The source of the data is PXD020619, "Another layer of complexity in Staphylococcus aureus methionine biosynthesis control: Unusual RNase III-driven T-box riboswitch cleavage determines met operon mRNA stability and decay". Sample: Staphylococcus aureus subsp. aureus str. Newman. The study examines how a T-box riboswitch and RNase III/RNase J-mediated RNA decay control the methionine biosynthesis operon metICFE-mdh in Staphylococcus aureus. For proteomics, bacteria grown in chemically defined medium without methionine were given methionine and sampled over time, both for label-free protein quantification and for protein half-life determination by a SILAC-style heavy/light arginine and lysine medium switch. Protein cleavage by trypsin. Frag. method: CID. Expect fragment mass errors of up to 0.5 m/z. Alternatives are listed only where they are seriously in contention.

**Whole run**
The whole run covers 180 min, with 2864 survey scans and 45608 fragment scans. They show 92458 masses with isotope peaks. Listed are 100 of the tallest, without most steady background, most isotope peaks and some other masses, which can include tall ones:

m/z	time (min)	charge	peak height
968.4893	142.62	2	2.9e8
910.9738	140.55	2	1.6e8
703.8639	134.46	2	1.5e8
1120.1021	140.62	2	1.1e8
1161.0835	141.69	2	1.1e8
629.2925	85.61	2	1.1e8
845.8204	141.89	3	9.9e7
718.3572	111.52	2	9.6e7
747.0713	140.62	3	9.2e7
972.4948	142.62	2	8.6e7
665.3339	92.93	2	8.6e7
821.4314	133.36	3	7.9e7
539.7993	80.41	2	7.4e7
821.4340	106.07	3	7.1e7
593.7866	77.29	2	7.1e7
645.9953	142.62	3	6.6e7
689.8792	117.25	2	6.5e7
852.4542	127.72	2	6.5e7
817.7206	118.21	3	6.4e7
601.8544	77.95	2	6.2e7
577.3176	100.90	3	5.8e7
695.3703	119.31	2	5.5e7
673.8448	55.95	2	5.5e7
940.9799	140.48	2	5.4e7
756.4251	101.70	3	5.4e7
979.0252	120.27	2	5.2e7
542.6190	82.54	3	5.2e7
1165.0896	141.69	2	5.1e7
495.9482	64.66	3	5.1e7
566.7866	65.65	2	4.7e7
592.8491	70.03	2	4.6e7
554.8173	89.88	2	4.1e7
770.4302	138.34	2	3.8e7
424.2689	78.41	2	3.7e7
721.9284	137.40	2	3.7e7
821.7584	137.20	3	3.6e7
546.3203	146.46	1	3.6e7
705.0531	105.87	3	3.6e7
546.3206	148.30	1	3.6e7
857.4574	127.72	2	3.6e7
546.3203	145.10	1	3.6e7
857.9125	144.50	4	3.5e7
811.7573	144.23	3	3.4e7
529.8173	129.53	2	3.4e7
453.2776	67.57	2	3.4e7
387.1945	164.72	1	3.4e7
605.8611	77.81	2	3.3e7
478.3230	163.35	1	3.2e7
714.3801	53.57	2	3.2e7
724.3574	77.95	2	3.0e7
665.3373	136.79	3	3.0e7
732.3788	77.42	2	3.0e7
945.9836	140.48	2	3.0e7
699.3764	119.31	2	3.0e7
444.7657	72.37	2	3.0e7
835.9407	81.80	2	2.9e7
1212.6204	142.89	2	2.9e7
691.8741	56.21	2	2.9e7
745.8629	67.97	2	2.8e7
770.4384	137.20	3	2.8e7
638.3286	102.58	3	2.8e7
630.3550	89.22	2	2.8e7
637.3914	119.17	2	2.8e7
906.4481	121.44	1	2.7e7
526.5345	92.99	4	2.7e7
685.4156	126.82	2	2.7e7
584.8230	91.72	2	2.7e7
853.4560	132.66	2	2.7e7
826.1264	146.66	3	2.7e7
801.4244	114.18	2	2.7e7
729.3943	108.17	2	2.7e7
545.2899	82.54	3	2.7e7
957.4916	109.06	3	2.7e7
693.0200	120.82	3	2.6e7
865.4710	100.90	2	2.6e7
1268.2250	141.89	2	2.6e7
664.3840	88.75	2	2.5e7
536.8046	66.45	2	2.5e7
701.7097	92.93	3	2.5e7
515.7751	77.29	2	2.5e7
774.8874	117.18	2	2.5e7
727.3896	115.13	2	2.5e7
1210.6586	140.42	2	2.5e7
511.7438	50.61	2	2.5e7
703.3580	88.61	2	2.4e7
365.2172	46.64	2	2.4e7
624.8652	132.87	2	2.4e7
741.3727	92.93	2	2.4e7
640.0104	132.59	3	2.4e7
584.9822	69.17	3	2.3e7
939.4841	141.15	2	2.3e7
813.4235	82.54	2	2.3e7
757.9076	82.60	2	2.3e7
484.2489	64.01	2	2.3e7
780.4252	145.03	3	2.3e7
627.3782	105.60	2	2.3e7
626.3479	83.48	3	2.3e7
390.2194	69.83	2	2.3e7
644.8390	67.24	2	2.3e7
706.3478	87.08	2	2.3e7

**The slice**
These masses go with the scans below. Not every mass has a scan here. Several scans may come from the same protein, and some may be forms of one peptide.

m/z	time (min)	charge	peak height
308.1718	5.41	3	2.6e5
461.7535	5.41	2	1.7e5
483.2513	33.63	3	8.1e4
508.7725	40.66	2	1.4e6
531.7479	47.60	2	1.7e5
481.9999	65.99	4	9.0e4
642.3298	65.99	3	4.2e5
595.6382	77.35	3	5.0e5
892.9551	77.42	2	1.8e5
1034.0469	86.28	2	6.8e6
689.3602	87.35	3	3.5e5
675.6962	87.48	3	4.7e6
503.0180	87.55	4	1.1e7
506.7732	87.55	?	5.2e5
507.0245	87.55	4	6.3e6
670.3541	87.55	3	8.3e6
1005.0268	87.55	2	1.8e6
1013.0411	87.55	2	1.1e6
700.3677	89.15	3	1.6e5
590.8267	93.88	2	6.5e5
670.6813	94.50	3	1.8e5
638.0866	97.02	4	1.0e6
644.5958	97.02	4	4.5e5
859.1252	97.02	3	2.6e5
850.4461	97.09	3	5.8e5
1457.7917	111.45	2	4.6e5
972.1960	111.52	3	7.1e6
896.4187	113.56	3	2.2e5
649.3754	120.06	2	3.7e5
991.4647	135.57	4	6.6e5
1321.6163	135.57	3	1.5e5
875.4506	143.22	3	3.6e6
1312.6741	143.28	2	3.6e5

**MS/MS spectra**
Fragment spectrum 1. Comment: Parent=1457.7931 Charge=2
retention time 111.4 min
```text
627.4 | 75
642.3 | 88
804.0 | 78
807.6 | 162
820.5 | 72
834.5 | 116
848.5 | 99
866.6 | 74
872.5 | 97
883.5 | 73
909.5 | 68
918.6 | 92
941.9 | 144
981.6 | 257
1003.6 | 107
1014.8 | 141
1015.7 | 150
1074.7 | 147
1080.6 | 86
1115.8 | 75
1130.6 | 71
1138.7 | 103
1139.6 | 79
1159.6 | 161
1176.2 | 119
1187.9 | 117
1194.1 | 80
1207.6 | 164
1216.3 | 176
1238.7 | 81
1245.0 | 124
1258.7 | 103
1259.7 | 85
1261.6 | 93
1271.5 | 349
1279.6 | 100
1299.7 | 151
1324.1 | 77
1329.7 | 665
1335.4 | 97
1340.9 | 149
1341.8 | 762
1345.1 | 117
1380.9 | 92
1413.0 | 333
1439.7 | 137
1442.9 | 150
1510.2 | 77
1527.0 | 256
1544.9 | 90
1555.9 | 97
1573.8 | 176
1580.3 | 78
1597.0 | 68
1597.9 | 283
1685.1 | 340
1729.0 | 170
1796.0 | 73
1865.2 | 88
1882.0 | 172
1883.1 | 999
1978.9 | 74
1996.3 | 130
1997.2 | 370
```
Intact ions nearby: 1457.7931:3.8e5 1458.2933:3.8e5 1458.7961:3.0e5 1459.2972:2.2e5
Best candidate: IIEQIGTYNPTSANAPEIK(+8.01)VDEALALK(+8.01)
Assignment confidence: 0.99
Runners-up: nothing close
Protein: Small ribosomal subunit protein bS16 (rpsP, A6QGD8)
Assignments: 848.5 [y8-18] | 866.6 [y8] | 918.6 [b8] | 1015.7 [b9-17] | 1074.7 [b20^2] | 1080.6 [y20^2] | 1115.8 [y10] | 1216.3 [y23^2] | 1245.0 [y11] | 1271.5 [y24-18^2] | 1299.7 [b12-18] | 1341.8 [y12] | 1345.1 [y25^2] | 1380.9 [b26^2] | 1413.0 [y13] | 1527.0 [y14] | 1555.9 [b15-18] | 1573.8 [b15] | 1597.9 [y15] | 1685.1 [y16] | 1883.1 [y18] | 1997.2 [y19]

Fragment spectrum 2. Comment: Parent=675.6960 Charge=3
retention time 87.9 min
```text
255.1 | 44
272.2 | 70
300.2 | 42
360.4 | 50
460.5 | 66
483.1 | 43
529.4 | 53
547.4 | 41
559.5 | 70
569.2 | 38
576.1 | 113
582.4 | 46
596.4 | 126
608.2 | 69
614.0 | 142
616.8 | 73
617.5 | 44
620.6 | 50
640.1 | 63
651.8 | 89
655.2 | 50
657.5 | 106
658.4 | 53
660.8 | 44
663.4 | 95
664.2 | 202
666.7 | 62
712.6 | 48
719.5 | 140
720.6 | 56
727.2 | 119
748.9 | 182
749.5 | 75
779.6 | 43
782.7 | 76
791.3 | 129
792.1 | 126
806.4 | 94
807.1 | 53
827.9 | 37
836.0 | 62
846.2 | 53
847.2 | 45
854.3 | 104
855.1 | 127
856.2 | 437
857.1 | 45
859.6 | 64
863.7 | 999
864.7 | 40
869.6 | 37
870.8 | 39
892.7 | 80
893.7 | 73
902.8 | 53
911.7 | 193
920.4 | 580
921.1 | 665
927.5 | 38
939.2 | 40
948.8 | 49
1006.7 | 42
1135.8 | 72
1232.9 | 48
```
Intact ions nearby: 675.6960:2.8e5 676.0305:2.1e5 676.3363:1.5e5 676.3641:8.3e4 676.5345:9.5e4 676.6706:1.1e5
Best candidate: WLNDGAK(+8.01)PTDTVHNILSK(+8.01)
Assignment confidence: 0.99
Runners-up: nothing close
Protein: Small ribosomal subunit protein bS16 (rpsP, A6QGD8)
Assignments: 272.2 [a2] | 300.2 [b2] | 529.4 [b4] | 576.1 [y16^3] | 582.4 [y5] | 614.0 [y17^3] | 616.8 [y11^2] | 657.5 [b6] | 658.4 [b6 isotope] | 719.5 [y6] | 748.9 [y14^2] | 779.6 [b14^2] | 806.4 [y15^2] | 836.0 [b15^2] | 863.7 [y16^2] | 892.7 [b16^2] | 920.4 [y17^2] | 1135.8 [y10]

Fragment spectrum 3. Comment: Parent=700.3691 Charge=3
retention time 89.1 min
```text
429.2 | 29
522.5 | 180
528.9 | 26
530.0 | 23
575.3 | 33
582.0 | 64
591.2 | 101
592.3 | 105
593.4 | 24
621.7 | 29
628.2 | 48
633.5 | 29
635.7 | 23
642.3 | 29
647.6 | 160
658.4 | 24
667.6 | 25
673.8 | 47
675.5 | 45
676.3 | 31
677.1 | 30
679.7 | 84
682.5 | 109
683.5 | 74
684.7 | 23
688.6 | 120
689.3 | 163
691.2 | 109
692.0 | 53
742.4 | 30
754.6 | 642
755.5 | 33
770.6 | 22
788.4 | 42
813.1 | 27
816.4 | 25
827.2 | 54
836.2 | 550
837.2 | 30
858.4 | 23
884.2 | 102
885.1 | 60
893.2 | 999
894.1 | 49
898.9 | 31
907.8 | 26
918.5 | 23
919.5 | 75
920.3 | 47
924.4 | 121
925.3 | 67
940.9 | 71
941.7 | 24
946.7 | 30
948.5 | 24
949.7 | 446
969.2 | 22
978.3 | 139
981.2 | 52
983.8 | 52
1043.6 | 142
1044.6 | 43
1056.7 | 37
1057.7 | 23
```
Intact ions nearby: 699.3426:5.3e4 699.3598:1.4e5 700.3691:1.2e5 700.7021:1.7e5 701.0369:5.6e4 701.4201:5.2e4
Best candidate: (+57.02)-SGLNYTILHPGALTNAAGSGK
Assignment confidence: 0.80
Runners-up: nothing close
Protein: Uncharacterized protein (NWMN_2048, A0A0H3KI18), if the peptide is right
Assignments: 429.2 [b4] | 522.5 [y12^2] | 591.2 [y13^2] | 592.3 [b5] | 593.4 [b5 isotope] | 647.6 [y14^2] | 689.3 [b13-18^2 or b13-17^2] | 754.6 [y16^2] | 836.2 [y17^2] | 884.2 [y18-18^2] | 893.2 [y18^2] | 919.5 [b8] | 920.3 [b8 isotope] | 949.7 [y19^2] | 978.3 [y20^2] | 1043.6 [y12] | 1044.6 [y12 isotope]

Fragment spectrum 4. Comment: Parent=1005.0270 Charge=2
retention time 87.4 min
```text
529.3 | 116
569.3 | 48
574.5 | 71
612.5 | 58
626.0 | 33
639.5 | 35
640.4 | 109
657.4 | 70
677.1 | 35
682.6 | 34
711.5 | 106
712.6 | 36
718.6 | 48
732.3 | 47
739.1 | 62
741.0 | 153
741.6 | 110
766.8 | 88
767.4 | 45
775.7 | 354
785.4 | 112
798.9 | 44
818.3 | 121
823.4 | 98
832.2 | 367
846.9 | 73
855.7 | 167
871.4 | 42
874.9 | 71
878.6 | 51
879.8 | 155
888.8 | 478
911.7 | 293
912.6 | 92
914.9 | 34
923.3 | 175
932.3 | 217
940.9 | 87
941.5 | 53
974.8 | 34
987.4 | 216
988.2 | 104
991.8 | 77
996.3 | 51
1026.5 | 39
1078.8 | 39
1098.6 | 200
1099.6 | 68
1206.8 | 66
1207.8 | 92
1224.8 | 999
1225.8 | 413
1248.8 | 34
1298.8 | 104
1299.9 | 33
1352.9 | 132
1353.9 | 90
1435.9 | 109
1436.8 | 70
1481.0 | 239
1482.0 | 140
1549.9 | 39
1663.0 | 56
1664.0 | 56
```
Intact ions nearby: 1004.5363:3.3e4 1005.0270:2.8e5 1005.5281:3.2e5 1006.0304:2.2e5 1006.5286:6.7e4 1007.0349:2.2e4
Compared with scan 2, this peptide measures about 16.03 Da lighter. Recurring here: scan 2's b4 and b6. Moved by the same mass, divided by the ion's charge: that scan's y14^2 to 741.0, y16^2 to 855.7.
Best candidate: WLNDGAKPTDTVHNILSK
Assignment confidence: 0.99
Runners-up: nothing close
Protein: Small ribosomal subunit protein bS16 (rpsP, A6QGD8)
Assignments: 529.3 [b4] | 569.3 [b5-17] | 574.5 [y5] | 639.5 [b6-18] | 640.4 [b6-17] | 657.4 [b6] | 677.1 [y12^2] | 711.5 [y6] | 741.0 [y14^2] | 767.4 [b7-18] | 775.7 [b14^2] | 785.4 [b7] | 832.2 [b15^2] | 855.7 [y16^2] | 888.8 [b16^2] | 911.7 [y8] | 912.6 [y8 isotope] | 932.3 [b17^2] | 996.3 [parent-18^2] | 1026.5 [y9] | 1098.6 [b10] | 1099.6 [b10 isotope] | 1206.8 [y11-18] | 1207.8 [y11-17] | 1224.8 [y11] | 1225.8 [y11 isotope] | 1298.8 [b12] | 1299.9 [b12 isotope] | 1352.9 [y12] | 1353.9 [y12 isotope] | 1435.9 [b13] | 1436.8 [b13 isotope] | 1481.0 [y14] | 1482.0 [y14 isotope] | 1549.9 [b14] | 1663.0 [b15] | 1664.0 [b15 isotope]

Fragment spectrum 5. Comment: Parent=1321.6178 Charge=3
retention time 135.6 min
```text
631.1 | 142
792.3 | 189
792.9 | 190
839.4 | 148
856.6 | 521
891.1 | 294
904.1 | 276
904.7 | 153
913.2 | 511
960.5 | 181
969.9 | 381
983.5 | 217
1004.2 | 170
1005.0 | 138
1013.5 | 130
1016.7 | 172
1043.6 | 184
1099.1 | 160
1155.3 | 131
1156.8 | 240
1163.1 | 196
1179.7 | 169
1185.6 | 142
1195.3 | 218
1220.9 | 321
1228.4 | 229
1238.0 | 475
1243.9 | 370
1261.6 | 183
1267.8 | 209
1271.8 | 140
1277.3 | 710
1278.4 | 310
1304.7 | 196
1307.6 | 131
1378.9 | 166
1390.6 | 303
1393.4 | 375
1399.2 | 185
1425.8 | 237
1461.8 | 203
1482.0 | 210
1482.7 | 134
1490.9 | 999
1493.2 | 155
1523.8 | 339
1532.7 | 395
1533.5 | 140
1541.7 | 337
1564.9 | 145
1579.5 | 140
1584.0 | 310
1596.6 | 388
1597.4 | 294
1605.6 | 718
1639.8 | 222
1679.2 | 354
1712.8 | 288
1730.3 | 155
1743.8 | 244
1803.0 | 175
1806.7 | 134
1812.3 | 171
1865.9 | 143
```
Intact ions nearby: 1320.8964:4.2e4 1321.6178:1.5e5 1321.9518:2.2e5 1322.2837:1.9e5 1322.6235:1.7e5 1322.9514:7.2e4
Best candidate: EIVTSNHFNHQEFQIISGDQDIKDALTQFENETD
Assignment confidence: 0.85
Runners-up: nothing close
Protein: Uncharacterized protein (NWMN_2048, A0A0H3KI18)
Assignments: 792.3 [b13^2] | 856.6 [b14^2] | 913.2 [b15^2] | 969.9 [y17^2] | 983.5 [y8] | 1004.2 [b17-18^2] | 1013.5 [y18^2 or b17^2] | 1099.1 [b19^2] | 1163.1 [b20^2] | 1179.7 [b10] | 1220.9 [b21^2] | 1243.9 [b32^3] | 1277.3 [b22^2] | 1307.6 [b11] | 1490.9 [b26^2] | 1523.8 [y13] | 1541.7 [b27^2] | 1596.6 [b28-18^2] | 1605.6 [b28^2] | 1679.2 [b29^2] | 1743.8 [b30^2]

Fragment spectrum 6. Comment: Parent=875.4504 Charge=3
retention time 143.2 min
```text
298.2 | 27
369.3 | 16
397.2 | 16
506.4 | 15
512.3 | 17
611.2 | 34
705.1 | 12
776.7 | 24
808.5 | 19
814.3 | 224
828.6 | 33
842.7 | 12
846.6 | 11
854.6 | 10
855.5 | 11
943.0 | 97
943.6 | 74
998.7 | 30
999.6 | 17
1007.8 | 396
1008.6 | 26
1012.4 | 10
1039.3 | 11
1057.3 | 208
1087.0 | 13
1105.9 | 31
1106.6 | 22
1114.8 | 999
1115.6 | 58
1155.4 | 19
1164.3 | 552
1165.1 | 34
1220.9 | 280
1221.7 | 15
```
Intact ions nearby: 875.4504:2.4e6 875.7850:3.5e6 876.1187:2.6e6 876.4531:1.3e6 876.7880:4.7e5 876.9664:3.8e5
Best candidate: AILVDVENDSIETLTETFKPFDK
Assignment confidence: 0.90
Runners-up: nothing close
Protein: Uncharacterized protein (NWMN_2048, A0A0H3KI18)
Assignments: 298.2 [b3] | 611.2 [b6] | 814.3 [y21^3] | 828.6 [y14^2] | 943.0 [y16^2] | 998.7 [y17-18^2] | 1007.8 [y17^2] | 1057.3 [y18^2] | 1114.8 [y19^2] | 1164.3 [y20^2] | 1220.9 [y21^2]

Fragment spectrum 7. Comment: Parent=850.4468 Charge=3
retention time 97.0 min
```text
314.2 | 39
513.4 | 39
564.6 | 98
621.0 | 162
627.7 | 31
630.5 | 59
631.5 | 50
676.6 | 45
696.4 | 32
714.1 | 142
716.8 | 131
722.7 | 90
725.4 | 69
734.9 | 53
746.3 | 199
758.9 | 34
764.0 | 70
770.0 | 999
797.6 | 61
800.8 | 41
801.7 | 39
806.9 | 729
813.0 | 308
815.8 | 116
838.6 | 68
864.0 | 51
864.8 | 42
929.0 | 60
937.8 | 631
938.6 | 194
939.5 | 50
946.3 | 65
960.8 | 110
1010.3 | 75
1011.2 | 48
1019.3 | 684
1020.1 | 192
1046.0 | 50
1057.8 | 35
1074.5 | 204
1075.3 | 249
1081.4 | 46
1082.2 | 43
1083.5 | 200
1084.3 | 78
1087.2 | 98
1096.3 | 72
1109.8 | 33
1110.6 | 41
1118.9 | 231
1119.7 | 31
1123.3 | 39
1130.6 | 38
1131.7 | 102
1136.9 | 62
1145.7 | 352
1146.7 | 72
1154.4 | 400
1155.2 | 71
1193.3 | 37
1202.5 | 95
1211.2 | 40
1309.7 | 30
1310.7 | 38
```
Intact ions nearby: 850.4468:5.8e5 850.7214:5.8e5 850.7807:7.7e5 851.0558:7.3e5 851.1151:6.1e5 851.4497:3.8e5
Best candidate: IEAAQYFDGKGEIPREDVATVLK
Assignment confidence: 0.99
Runners-up: nothing close
Protein: Uncharacterized protein (NWMN_2048, A0A0H3KI18)
Assignments: 314.2 [b3] | 564.6 [y10^2] | 621.0 [y11^2] | 630.5 [y6] | 714.1 [y13^2] | 722.7 [y19^3] | 746.3 [y20^3] | 770.0 [y21^3] | 806.9 [y15^2] | 813.0 [y22^3] | 838.6 [b15^2] | 864.0 [y16^2] | 937.8 [y17^2] | 960.8 [b17^2] | 1019.3 [y18^2] | 1074.5 [y19-18^2 or y19-17^2] | 1083.5 [y19^2] | 1087.2 [b20-18^2] | 1096.3 [b20^2] | 1118.9 [y20^2] | 1145.7 [b21^2] | 1154.4 [y21^2] | 1202.5 [b22^2] | 1309.7 [b12]

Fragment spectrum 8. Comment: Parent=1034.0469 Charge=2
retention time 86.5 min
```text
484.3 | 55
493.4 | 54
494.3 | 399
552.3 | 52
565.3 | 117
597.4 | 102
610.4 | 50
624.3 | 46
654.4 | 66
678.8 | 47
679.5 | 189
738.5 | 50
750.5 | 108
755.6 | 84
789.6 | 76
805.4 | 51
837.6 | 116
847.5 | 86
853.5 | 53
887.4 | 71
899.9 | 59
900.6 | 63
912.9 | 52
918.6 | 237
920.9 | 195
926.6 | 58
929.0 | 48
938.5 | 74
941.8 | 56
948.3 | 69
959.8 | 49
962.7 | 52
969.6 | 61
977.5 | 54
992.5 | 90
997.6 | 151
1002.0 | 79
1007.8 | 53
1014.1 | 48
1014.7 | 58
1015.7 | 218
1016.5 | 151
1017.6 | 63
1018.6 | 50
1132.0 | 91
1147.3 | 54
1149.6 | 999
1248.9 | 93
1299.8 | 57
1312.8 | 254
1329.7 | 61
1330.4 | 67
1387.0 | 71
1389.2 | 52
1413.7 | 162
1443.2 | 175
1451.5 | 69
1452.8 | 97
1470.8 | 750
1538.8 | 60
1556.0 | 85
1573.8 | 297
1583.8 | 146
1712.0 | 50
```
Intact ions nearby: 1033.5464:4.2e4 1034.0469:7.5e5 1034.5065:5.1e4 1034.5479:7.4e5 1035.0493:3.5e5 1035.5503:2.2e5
Against scan 1, this peptide measures about 847.49 Da lighter. Recurring here: that scan's b8 and b15. Shifted by that mass: that scan's y12 to 494.3 (y4 here), y13 to 565.3 (y5 here), y14 to 679.5 (y6 here), y15 to 750.5 (y7 here), y16 to 837.6 (y8 here).
Best candidate: IIEQIGTYNPTSANAPEIK(+8.01)
Assignment confidence: 0.99
Runners-up: nothing close
Protein: Small ribosomal subunit protein bS16 (rpsP, A6QGD8)
Assignments: 484.3 [b4] | 494.3 [y4] | 565.3 [y5] | 597.4 [b5] | 654.4 [b6] | 679.5 [y6] | 738.5 [b7-17] | 750.5 [y7] | 755.6 [b7] | 837.6 [y8] | 847.5 [y16-18^2] | 900.6 [b8-18] | 918.6 [b8] | 938.5 [y9] | 1014.7 [b9-18] | 1015.7 [b9-17] | 1149.6 [y11] | 1299.8 [b12-18] | 1312.8 [y12] | 1413.7 [y13] | 1452.8 [y14-18] | 1470.8 [y14] | 1556.0 [b15-18] | 1573.8 [b15] | 1583.8 [y15] | 1712.0 [y16]

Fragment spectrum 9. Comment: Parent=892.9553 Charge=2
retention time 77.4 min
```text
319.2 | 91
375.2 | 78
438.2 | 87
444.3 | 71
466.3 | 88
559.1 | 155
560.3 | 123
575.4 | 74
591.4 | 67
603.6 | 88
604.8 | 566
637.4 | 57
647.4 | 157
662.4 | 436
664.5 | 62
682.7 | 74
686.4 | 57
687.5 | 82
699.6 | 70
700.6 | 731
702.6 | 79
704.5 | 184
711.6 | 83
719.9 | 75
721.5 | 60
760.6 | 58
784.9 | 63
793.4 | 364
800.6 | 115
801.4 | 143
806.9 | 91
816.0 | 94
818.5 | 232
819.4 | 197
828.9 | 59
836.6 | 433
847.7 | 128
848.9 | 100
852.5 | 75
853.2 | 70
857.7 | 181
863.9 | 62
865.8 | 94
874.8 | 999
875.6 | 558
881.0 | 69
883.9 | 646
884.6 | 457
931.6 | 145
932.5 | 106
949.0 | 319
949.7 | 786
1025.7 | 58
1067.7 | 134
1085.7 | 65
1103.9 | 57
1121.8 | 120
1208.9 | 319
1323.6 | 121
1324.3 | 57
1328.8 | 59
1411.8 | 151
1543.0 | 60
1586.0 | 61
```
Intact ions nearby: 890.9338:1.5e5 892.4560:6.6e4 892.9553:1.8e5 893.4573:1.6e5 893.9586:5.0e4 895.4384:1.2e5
Best candidate: QAFDDSGDLK(+8.01)PYTIAK(+8.01)
Assignment confidence: 0.99
Runners-up: nothing close
Protein: Uncharacterized protein (NWMN_2048, A0A0H3KI18)
Assignments: 319.2 [a3] | 444.3 [b4-18] | 603.6 [y5] | 604.8 [y11^2] | 647.4 [b6-17] | 662.4 [y12^2] | 664.5 [b6] | 682.7 [y6-18] | 700.6 [y6] | 704.5 [b7-17] | 719.9 [y13^2] | 721.5 [b7] | 793.4 [y14^2] | 816.0 [b15^2] | 818.5 [b8-18 or y7-18] | 836.6 [y7] | 883.9 [parent-18^2] | 931.6 [b9-18 or y8-18] | 949.7 [y8] | 1067.7 [b10-18] | 1085.7 [b10] | 1103.9 [y10-18] | 1121.8 [y10] | 1208.9 [y11] | 1323.6 [y12] | 1328.8 [b12-17] | 1543.0 [b14-17] | 1586.0 [y14]

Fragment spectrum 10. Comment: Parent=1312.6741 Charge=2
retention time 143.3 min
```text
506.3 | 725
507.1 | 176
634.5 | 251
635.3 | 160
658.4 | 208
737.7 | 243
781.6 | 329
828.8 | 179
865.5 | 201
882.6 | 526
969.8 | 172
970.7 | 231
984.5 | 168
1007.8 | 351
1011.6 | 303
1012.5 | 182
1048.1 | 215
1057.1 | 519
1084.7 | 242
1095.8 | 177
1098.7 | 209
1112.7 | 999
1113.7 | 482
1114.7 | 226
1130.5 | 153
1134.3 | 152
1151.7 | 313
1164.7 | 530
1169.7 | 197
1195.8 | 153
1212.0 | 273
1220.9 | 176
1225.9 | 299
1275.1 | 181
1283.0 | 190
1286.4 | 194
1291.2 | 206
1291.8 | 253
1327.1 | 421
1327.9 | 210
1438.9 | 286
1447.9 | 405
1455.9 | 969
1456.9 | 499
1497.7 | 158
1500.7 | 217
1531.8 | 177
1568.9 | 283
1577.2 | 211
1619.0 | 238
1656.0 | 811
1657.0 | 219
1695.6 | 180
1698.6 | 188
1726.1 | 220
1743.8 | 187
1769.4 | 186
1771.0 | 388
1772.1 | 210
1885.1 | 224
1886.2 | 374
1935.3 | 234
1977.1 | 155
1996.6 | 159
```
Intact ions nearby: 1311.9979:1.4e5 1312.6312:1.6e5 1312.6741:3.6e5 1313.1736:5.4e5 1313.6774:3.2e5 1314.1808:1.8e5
Same neutral mass as scan 6, at another charge and at about the same time. Recurring here: that scan's y14^2, y17^2, y18^2 and y21^2.
Best candidate: AILVDVENDSIETLTETFKPFDK
Assignment confidence: 0.99
Runners-up: nothing close
Protein: Uncharacterized protein (NWMN_2048, A0A0H3KI18)
Assignments: 506.3 [y4] | 507.1 [y4 isotope] | 634.5 [y5] | 781.6 [y6] | 828.8 [y14^2] | 865.5 [y7-17] | 882.6 [y7] | 969.8 [b9] | 1007.8 [y17^2] | 1011.6 [y8] | 1012.5 [y8 isotope] | 1057.1 [y18^2] | 1112.7 [y9] | 1113.7 [y9 isotope] | 1151.7 [b11-18] | 1169.7 [b11] | 1212.0 [y21-18^2] | 1220.9 [y21^2] | 1225.9 [y10] | 1327.1 [y11] | 1327.9 [y11 isotope] | 1455.9 [y12] | 1456.9 [y12 isotope] | 1568.9 [y13] | 1656.0 [y14] | 1657.0 [y14 isotope] | 1726.1 [b16-17] | 1771.0 [y15] | 1772.1 [y15 isotope] | 1885.1 [y16]

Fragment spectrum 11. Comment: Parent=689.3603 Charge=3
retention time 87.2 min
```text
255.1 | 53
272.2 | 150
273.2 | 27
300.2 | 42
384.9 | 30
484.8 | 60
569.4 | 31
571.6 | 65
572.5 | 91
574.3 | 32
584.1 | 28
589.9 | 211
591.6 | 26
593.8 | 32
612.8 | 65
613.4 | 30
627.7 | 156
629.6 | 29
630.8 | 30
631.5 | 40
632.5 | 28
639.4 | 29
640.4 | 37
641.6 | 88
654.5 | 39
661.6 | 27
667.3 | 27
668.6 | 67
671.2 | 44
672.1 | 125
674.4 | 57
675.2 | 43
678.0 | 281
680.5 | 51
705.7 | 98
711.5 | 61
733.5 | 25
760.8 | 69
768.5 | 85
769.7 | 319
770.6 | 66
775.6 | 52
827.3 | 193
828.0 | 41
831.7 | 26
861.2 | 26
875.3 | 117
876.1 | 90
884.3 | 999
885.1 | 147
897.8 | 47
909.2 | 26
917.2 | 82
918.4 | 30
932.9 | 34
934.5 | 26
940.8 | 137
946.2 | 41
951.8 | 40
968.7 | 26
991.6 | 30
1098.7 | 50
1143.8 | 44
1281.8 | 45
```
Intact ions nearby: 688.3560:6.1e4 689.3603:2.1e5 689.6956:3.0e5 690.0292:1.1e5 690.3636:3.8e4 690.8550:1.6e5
Best candidate: unassigned

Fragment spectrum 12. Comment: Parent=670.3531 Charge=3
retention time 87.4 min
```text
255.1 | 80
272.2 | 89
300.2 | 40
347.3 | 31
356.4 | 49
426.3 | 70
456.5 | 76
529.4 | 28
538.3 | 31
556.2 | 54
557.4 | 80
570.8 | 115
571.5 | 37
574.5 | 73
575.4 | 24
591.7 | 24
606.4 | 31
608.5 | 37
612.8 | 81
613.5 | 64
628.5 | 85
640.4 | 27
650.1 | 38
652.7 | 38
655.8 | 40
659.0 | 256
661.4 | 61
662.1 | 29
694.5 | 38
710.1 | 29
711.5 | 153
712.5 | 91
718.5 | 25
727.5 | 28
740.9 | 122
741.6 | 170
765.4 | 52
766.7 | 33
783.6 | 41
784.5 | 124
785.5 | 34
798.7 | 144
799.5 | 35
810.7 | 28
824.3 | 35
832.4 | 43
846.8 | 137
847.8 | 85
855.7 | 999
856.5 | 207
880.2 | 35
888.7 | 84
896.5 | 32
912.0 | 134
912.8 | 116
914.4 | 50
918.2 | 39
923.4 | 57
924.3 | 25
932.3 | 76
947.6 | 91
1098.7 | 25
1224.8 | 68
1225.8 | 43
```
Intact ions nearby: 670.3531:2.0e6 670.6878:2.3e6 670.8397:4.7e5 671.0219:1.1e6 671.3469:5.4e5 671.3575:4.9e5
Same neutral mass as scan 4, at another charge and at about the same time. The peaks in common include that scan's b4, b10, b16^2, y5, y6, y11, y14^2 and y16^2.
Best candidate: WLNDGAKPTDTVHNILSK
Assignment confidence: 0.99
Runners-up: nothing close
Protein: Small ribosomal subunit protein bS16 (rpsP, A6QGD8)
Assignments: 272.2 [a2] | 300.2 [b2] | 347.3 [y3] | 529.4 [b4] | 557.4 [y5-17] | 570.8 [y16^3] | 574.5 [y5] | 575.4 [y5 isotope] | 612.8 [y11^2] | 640.4 [b6-17] | 650.1 [b12^2] | 711.5 [y6] | 718.5 [b13^2] | 740.9 [y14^2] | 798.7 [y15^2] | 810.7 [y7] | 846.8 [y16-18^2] | 855.7 [y16^2] | 888.7 [b16^2] | 912.0 [y17^2] | 1098.7 [b10] | 1224.8 [y11] | 1225.8 [y11 isotope]

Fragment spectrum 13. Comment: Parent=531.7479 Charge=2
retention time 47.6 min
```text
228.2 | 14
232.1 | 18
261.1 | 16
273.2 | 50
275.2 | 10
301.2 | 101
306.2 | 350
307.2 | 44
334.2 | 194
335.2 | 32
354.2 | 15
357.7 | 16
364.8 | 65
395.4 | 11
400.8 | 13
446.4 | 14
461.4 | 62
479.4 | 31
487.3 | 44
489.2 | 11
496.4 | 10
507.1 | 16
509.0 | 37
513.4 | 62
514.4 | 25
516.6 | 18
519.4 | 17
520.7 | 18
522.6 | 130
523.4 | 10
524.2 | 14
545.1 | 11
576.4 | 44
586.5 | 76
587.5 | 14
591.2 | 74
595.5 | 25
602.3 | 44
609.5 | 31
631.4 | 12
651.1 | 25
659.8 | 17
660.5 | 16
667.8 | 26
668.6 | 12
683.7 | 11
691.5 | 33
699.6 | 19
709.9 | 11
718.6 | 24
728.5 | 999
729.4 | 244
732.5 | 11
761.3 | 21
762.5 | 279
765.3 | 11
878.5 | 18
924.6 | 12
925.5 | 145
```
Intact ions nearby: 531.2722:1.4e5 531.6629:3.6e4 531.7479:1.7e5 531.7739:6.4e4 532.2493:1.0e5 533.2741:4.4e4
Best candidate: HYADDYLR(+10.01)
Assignment confidence: 0.99
Runners-up: nothing close
Protein: Uncharacterized protein (NWMN_2048, A0A0H3KI18)
Assignments: 273.2 [a2] | 301.2 [b2] | 461.4 [y3] | 487.3 [b4] | 522.6 [parent-18^2] | 576.4 [y4] | 602.3 [b5] | 691.5 [y5] | 762.5 [y6] | 925.5 [y7]

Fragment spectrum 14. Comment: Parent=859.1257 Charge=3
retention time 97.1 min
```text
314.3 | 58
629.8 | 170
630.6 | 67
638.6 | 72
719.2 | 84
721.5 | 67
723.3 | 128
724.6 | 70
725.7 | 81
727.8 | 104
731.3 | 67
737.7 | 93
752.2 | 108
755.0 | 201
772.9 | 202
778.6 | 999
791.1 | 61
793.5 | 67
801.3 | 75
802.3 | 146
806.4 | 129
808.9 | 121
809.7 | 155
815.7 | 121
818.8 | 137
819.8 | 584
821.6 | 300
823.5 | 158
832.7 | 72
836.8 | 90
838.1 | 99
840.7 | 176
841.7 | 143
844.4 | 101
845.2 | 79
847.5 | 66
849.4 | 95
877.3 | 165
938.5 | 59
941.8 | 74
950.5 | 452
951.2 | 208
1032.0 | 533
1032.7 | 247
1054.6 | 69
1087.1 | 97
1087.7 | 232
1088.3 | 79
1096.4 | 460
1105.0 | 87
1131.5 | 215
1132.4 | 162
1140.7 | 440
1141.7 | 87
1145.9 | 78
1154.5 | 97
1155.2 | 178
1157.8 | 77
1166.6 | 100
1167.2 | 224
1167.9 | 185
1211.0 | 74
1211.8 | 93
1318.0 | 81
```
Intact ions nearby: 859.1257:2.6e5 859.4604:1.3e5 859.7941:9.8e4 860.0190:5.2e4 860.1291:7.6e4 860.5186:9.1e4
Compared with scan 7, the neutral mass is about 26.04 Da heavier. Shared peaks include scan 7's b3. Moved by the same mass, divided by the ion's charge: scan 7's y15^2 to 819.8, y16^2 to 877.3, y17^2 to 950.5, y18^2 to 1032.0, y19^2 to 1096.4.
Best candidate: IEAAQYFDGK(+8.01)GEIPR(+10.01)EDVATVLK(+8.01)
Assignment confidence: 0.99
Runners-up: nothing close
Protein: Uncharacterized protein (NWMN_2048, A0A0H3KI18)
Assignments: 314.3 [b3] | 629.8 [y11^2] | 638.6 [y6] | 723.3 [y13^2] | 755.0 [y20^3] | 778.6 [y21^3] | 791.1 [y14^2] | 806.4 [b7-17] | 819.8 [y15^2] | 821.6 [y22^3] | 823.5 [b7] | 847.5 [b15^2] | 877.3 [y16^2] | 938.5 [b8] | 950.5 [y17^2] | 1032.0 [y18^2] | 1054.6 [b19^2] | 1096.4 [y19^2] | 1105.0 [b20^2] | 1131.5 [b10 or y20^2] | 1154.5 [b21^2] | 1167.2 [y21^2]

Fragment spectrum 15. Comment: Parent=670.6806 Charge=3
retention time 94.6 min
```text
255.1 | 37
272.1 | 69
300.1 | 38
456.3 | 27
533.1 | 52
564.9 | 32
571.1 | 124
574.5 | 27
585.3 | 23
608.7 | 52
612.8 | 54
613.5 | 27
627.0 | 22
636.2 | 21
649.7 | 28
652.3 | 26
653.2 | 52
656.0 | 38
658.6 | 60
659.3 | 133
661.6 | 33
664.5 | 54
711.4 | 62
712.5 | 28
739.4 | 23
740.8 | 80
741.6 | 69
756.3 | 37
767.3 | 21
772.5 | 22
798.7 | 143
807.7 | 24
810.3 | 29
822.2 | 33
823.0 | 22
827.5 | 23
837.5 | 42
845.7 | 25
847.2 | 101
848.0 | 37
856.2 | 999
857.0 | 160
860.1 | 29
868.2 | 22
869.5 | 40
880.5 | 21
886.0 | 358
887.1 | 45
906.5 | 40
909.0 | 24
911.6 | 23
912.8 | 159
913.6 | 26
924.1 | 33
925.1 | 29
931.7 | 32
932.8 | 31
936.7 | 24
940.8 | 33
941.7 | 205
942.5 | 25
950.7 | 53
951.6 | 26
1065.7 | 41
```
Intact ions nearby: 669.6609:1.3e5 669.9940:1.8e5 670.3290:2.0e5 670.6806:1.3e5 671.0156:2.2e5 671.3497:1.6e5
Best candidate: WLN(+0.98)DGAKPTDTVHNILSK
Assignment confidence: 0.45
Runners-up: nothing close
Protein: Small ribosomal subunit protein bS16 (rpsP, A6QGD8), if the peptide is right
Assignments: 300.1 [b2] | 571.1 [y16^3] | 574.5 [y5] | 711.4 [y6] | 798.7 [y15^2] | 847.2 [y16-18^2] | 856.2 [y16^2] | 911.6 [y8] | 912.8 [y17^2]

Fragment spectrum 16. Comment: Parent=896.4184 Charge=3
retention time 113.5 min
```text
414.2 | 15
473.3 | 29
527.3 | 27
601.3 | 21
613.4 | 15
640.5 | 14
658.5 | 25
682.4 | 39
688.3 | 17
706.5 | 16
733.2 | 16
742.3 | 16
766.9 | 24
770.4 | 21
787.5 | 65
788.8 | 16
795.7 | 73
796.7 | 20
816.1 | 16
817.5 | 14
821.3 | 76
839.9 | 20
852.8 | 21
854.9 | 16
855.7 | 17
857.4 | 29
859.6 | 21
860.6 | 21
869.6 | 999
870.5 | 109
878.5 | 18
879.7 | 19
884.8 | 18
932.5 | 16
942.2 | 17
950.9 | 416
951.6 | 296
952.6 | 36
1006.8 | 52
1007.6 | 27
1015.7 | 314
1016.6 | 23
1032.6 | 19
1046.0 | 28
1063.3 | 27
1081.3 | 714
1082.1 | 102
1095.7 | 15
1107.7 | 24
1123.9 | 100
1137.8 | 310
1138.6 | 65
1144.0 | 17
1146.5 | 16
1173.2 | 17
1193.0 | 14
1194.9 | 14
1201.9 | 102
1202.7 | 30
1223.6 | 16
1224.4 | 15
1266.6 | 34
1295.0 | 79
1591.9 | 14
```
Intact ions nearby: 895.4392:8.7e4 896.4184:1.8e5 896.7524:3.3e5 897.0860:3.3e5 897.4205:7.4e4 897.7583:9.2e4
Best candidate: VGEQLMEYPPYDKGEPFYAYYK
Assignment confidence: 0.99
Runners-up: nothing close
Protein: Acetyltransferase, GNAT family protein (NWMN_1331, A0A0H3KGF0)
Assignments: 473.3 [y3] | 658.5 [b6] | 766.9 [b13-18^2] | 770.4 [b7-17] | 787.5 [b7] | 869.6 [y14^2] | 950.9 [y15^2] | 951.6 [y7] | 952.6 [y7 isotope] | 1015.7 [y16^2] | 1081.3 [y17^2] | 1137.8 [y18^2] | 1201.9 [y19^2] | 1295.0 [y21^2]

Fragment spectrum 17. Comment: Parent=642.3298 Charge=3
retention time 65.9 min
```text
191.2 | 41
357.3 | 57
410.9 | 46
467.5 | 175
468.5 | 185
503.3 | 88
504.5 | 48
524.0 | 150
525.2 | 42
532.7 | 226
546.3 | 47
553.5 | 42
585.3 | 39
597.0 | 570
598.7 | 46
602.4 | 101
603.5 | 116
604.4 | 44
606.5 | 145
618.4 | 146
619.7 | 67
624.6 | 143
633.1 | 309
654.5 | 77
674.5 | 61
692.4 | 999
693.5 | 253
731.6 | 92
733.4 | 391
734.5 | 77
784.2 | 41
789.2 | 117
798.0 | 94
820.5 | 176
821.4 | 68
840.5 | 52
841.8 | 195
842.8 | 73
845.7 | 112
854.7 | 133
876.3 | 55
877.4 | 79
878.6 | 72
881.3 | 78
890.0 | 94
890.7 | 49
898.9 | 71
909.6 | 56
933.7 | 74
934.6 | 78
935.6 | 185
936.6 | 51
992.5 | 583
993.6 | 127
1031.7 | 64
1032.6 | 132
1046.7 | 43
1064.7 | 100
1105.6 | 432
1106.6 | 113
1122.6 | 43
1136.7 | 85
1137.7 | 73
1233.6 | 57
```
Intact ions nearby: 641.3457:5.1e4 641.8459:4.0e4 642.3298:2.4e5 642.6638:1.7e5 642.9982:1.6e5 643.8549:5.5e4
Best candidate: RQAFDDSGDLKPYTIAK
Assignment confidence: 0.99
Runners-up: nothing close
Protein: Uncharacterized protein (NWMN_2048, A0A0H3KI18)
Assignments: 467.5 [y8^2] | 503.3 [b4] | 532.7 [b14^3] | 597.0 [y11^2] | 618.4 [b5] | 654.5 [y12^2] | 674.5 [y6-18] | 692.4 [y6] | 693.5 [y6 isotope] | 733.4 [b6] | 734.5 [b6 isotope] | 789.2 [b14-18^2] | 798.0 [b14^2] | 820.5 [b7] | 821.4 [b7 isotope] | 845.7 [b15-18^2] | 854.7 [b15^2] | 877.4 [b8] | 890.0 [b16^2] | 933.7 [y8] | 992.5 [b9] | 993.6 [b9 isotope] | 1031.7 [y9-17] | 1105.6 [b10 or y10] | 1233.6 [b11]

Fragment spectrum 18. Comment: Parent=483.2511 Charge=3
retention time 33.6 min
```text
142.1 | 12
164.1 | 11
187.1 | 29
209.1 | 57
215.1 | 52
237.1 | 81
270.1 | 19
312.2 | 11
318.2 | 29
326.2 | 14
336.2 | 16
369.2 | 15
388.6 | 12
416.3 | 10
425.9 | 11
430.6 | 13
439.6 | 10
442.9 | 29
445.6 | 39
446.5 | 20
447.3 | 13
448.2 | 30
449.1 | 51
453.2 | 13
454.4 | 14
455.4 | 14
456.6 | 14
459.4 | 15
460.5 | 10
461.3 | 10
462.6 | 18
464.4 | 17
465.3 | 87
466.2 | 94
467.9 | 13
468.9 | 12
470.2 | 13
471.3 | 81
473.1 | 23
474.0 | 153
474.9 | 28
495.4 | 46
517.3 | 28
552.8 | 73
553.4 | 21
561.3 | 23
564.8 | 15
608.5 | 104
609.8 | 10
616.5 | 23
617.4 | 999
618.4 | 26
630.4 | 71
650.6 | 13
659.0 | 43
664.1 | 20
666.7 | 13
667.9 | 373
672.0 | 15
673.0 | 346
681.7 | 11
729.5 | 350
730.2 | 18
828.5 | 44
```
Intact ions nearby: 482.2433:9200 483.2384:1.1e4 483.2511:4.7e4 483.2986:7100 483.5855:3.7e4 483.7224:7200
Best candidate: LTEDVNSKDTAVR
Assignment confidence: 0.50
Runners-up: ITEDVNSKDTAVR (0.50)
The sequence fits with Ile and with Leu.
Protein: Uncharacterized protein (NWMN_0958, A0A0H3KFP6)
Assignments (top candidate): 187.1 [a2] | 215.1 [b2] | 495.4 [y9^2] | 561.3 [y5] | 608.5 [y11-18^2] | 617.4 [y11^2] | 667.9 [y12^2]

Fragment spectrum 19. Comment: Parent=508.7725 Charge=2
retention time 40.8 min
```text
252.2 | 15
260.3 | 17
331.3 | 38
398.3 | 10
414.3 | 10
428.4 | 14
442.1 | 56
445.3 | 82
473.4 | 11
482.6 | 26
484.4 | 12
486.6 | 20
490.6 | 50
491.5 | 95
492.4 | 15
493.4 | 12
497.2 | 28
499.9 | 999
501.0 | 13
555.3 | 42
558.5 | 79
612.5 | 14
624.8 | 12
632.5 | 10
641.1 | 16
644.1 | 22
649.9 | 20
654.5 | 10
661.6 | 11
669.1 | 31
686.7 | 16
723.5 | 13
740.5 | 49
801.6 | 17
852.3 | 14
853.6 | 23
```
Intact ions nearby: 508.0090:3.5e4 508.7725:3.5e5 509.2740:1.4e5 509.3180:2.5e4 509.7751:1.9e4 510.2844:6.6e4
Best candidate: QSDQLNALK
Assignment confidence: 0.99
Runners-up: nothing close
Protein: Uncharacterized protein (NWMN_2048, A0A0H3KI18)
Assignments: 442.1 [b4-17] | 445.3 [y4] | 499.9 [parent-18^2] | 555.3 [b5-17] | 558.5 [y5] | 740.5 [b7-17] | 853.6 [b8-17]

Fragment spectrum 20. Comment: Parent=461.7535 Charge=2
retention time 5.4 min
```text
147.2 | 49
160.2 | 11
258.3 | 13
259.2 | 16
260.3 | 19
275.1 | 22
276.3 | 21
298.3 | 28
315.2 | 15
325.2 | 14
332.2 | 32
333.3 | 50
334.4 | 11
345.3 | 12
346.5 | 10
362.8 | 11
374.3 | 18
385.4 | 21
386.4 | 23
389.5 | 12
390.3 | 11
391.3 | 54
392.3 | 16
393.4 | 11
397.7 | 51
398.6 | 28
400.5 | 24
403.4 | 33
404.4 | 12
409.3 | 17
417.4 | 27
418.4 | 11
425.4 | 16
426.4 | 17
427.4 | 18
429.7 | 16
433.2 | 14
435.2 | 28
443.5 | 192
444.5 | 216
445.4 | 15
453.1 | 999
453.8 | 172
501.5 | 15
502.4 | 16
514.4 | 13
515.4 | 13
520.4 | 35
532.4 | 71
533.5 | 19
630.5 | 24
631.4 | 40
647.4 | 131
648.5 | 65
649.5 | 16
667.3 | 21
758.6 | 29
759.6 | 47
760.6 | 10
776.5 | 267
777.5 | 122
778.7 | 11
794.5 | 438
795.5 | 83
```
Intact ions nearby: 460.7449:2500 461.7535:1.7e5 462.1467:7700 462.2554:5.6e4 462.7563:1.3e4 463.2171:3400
Best candidate: KFDEQKK
Assignment confidence: 0.99
Runners-up: nothing close
Protein: Small ribosomal subunit protein bS16 (rpsP, A6QGD8)
Assignments: 147.2 [y1] | 276.3 [b2] | 385.4 [y3-18] | 386.4 [y3-17] | 391.3 [b3] | 392.3 [b3 isotope] | 403.4 [y3] | 404.4 [y3 isotope] | 453.1 [parent-18^2] | 520.4 [b4] | 532.4 [y4] | 533.5 [y4 isotope] | 631.4 [b5-17] | 647.4 [y5] | 758.6 [b6-18] | 759.6 [b6-17] | 760.6 [b6-17 isotope] | 776.5 [b6] | 794.5 [y6] | 795.5 [y6 isotope]

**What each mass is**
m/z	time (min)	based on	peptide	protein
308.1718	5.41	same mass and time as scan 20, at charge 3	KFDEQKK	rpsP
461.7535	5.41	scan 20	KFDEQKK	rpsP
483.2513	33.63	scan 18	LTEDVNSKDTAVR (I or L uncertain)	Uncharacterized protein (A0A0H3KFP6)
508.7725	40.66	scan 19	QSDQLNALK	Uncharacterized protein (A0A0H3KI18)
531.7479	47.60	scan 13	HYADDYLR(+10.01)	Uncharacterized protein (A0A0H3KI18)
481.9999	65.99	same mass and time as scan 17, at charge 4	RQAFDDSGDLKPYTIAK	Uncharacterized protein (A0A0H3KI18)
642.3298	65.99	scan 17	RQAFDDSGDLKPYTIAK	Uncharacterized protein (A0A0H3KI18)
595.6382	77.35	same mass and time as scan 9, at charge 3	QAFDDSGDLK(+8.01)PYTIAK(+8.01)	Uncharacterized protein (A0A0H3KI18)
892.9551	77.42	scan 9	QAFDDSGDLK(+8.01)PYTIAK(+8.01)	Uncharacterized protein (A0A0H3KI18)
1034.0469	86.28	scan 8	IIEQIGTYNPTSANAPEIK(+8.01)	rpsP
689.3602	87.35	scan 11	unlabelled	-
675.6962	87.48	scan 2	WLNDGAK(+8.01)PTDTVHNILSK(+8.01)	rpsP
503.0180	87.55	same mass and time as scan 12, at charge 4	WLNDGAKPTDTVHNILSK	rpsP
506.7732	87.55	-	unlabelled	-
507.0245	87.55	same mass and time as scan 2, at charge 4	WLNDGAK(+8.01)PTDTVHNILSK(+8.01)	rpsP
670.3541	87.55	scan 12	WLNDGAKPTDTVHNILSK	rpsP
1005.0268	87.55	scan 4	WLNDGAKPTDTVHNILSK	rpsP
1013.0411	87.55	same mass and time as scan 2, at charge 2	WLNDGAK(+8.01)PTDTVHNILSK(+8.01)	rpsP
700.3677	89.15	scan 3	(+57.02)-SGLNYTILHPGALTNAAGSGK (uncertain)	Uncharacterized protein (A0A0H3KI18), if the peptide is right
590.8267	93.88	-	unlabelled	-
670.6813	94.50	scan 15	WLN(+0.98)DGAKPTDTVHNILSK (only a guess)	rpsP, if the peptide is right
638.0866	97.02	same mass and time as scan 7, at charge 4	IEAAQYFDGKGEIPREDVATVLK	Uncharacterized protein (A0A0H3KI18)
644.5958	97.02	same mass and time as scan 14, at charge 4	IEAAQYFDGK(+8.01)GEIPR(+10.01)EDVATVLK(+8.01)	Uncharacterized protein (A0A0H3KI18)
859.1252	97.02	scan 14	IEAAQYFDGK(+8.01)GEIPR(+10.01)EDVATVLK(+8.01)	Uncharacterized protein (A0A0H3KI18)
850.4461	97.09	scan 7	IEAAQYFDGKGEIPREDVATVLK	Uncharacterized protein (A0A0H3KI18)
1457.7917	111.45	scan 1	IIEQIGTYNPTSANAPEIK(+8.01)VDEALALK(+8.01)	rpsP
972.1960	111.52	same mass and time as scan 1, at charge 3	IIEQIGTYNPTSANAPEIK(+8.01)VDEALALK(+8.01)	rpsP
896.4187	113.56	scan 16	VGEQLMEYPPYDKGEPFYAYYK	Acetyltransferase, GNAT family protein (A0A0H3KGF0)
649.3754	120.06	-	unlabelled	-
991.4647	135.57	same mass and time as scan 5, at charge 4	EIVTSNHFNHQEFQIISGDQDIKDALTQFENETD	Uncharacterized protein (A0A0H3KI18)
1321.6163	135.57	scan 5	EIVTSNHFNHQEFQIISGDQDIKDALTQFENETD	Uncharacterized protein (A0A0H3KI18)
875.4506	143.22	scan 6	AILVDVENDSIETLTETFKPFDK	Uncharacterized protein (A0A0H3KI18)
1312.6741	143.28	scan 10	AILVDVENDSIETLTETFKPFDK	Uncharacterized protein (A0A0H3KI18)

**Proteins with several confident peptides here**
- Scans 1, 2, 4, 8, 12 and 20: 4 peptides of Small ribosomal subunit protein bS16 (rpsP, A6QGD8). These scans cover residues 33-77 and 83-89 of its 91 residues. Scan 15 may belong here too.
- Scans 5, 6, 7, 9, 10, 13, 14, 17 and 19: 7 peptides of Uncharacterized protein (NWMN_2048, A0A0H3KI18). These scans cover residues 33-41, 47-69, 118-142 and 165-221 of its 221 residues. Scan 3 may belong here too.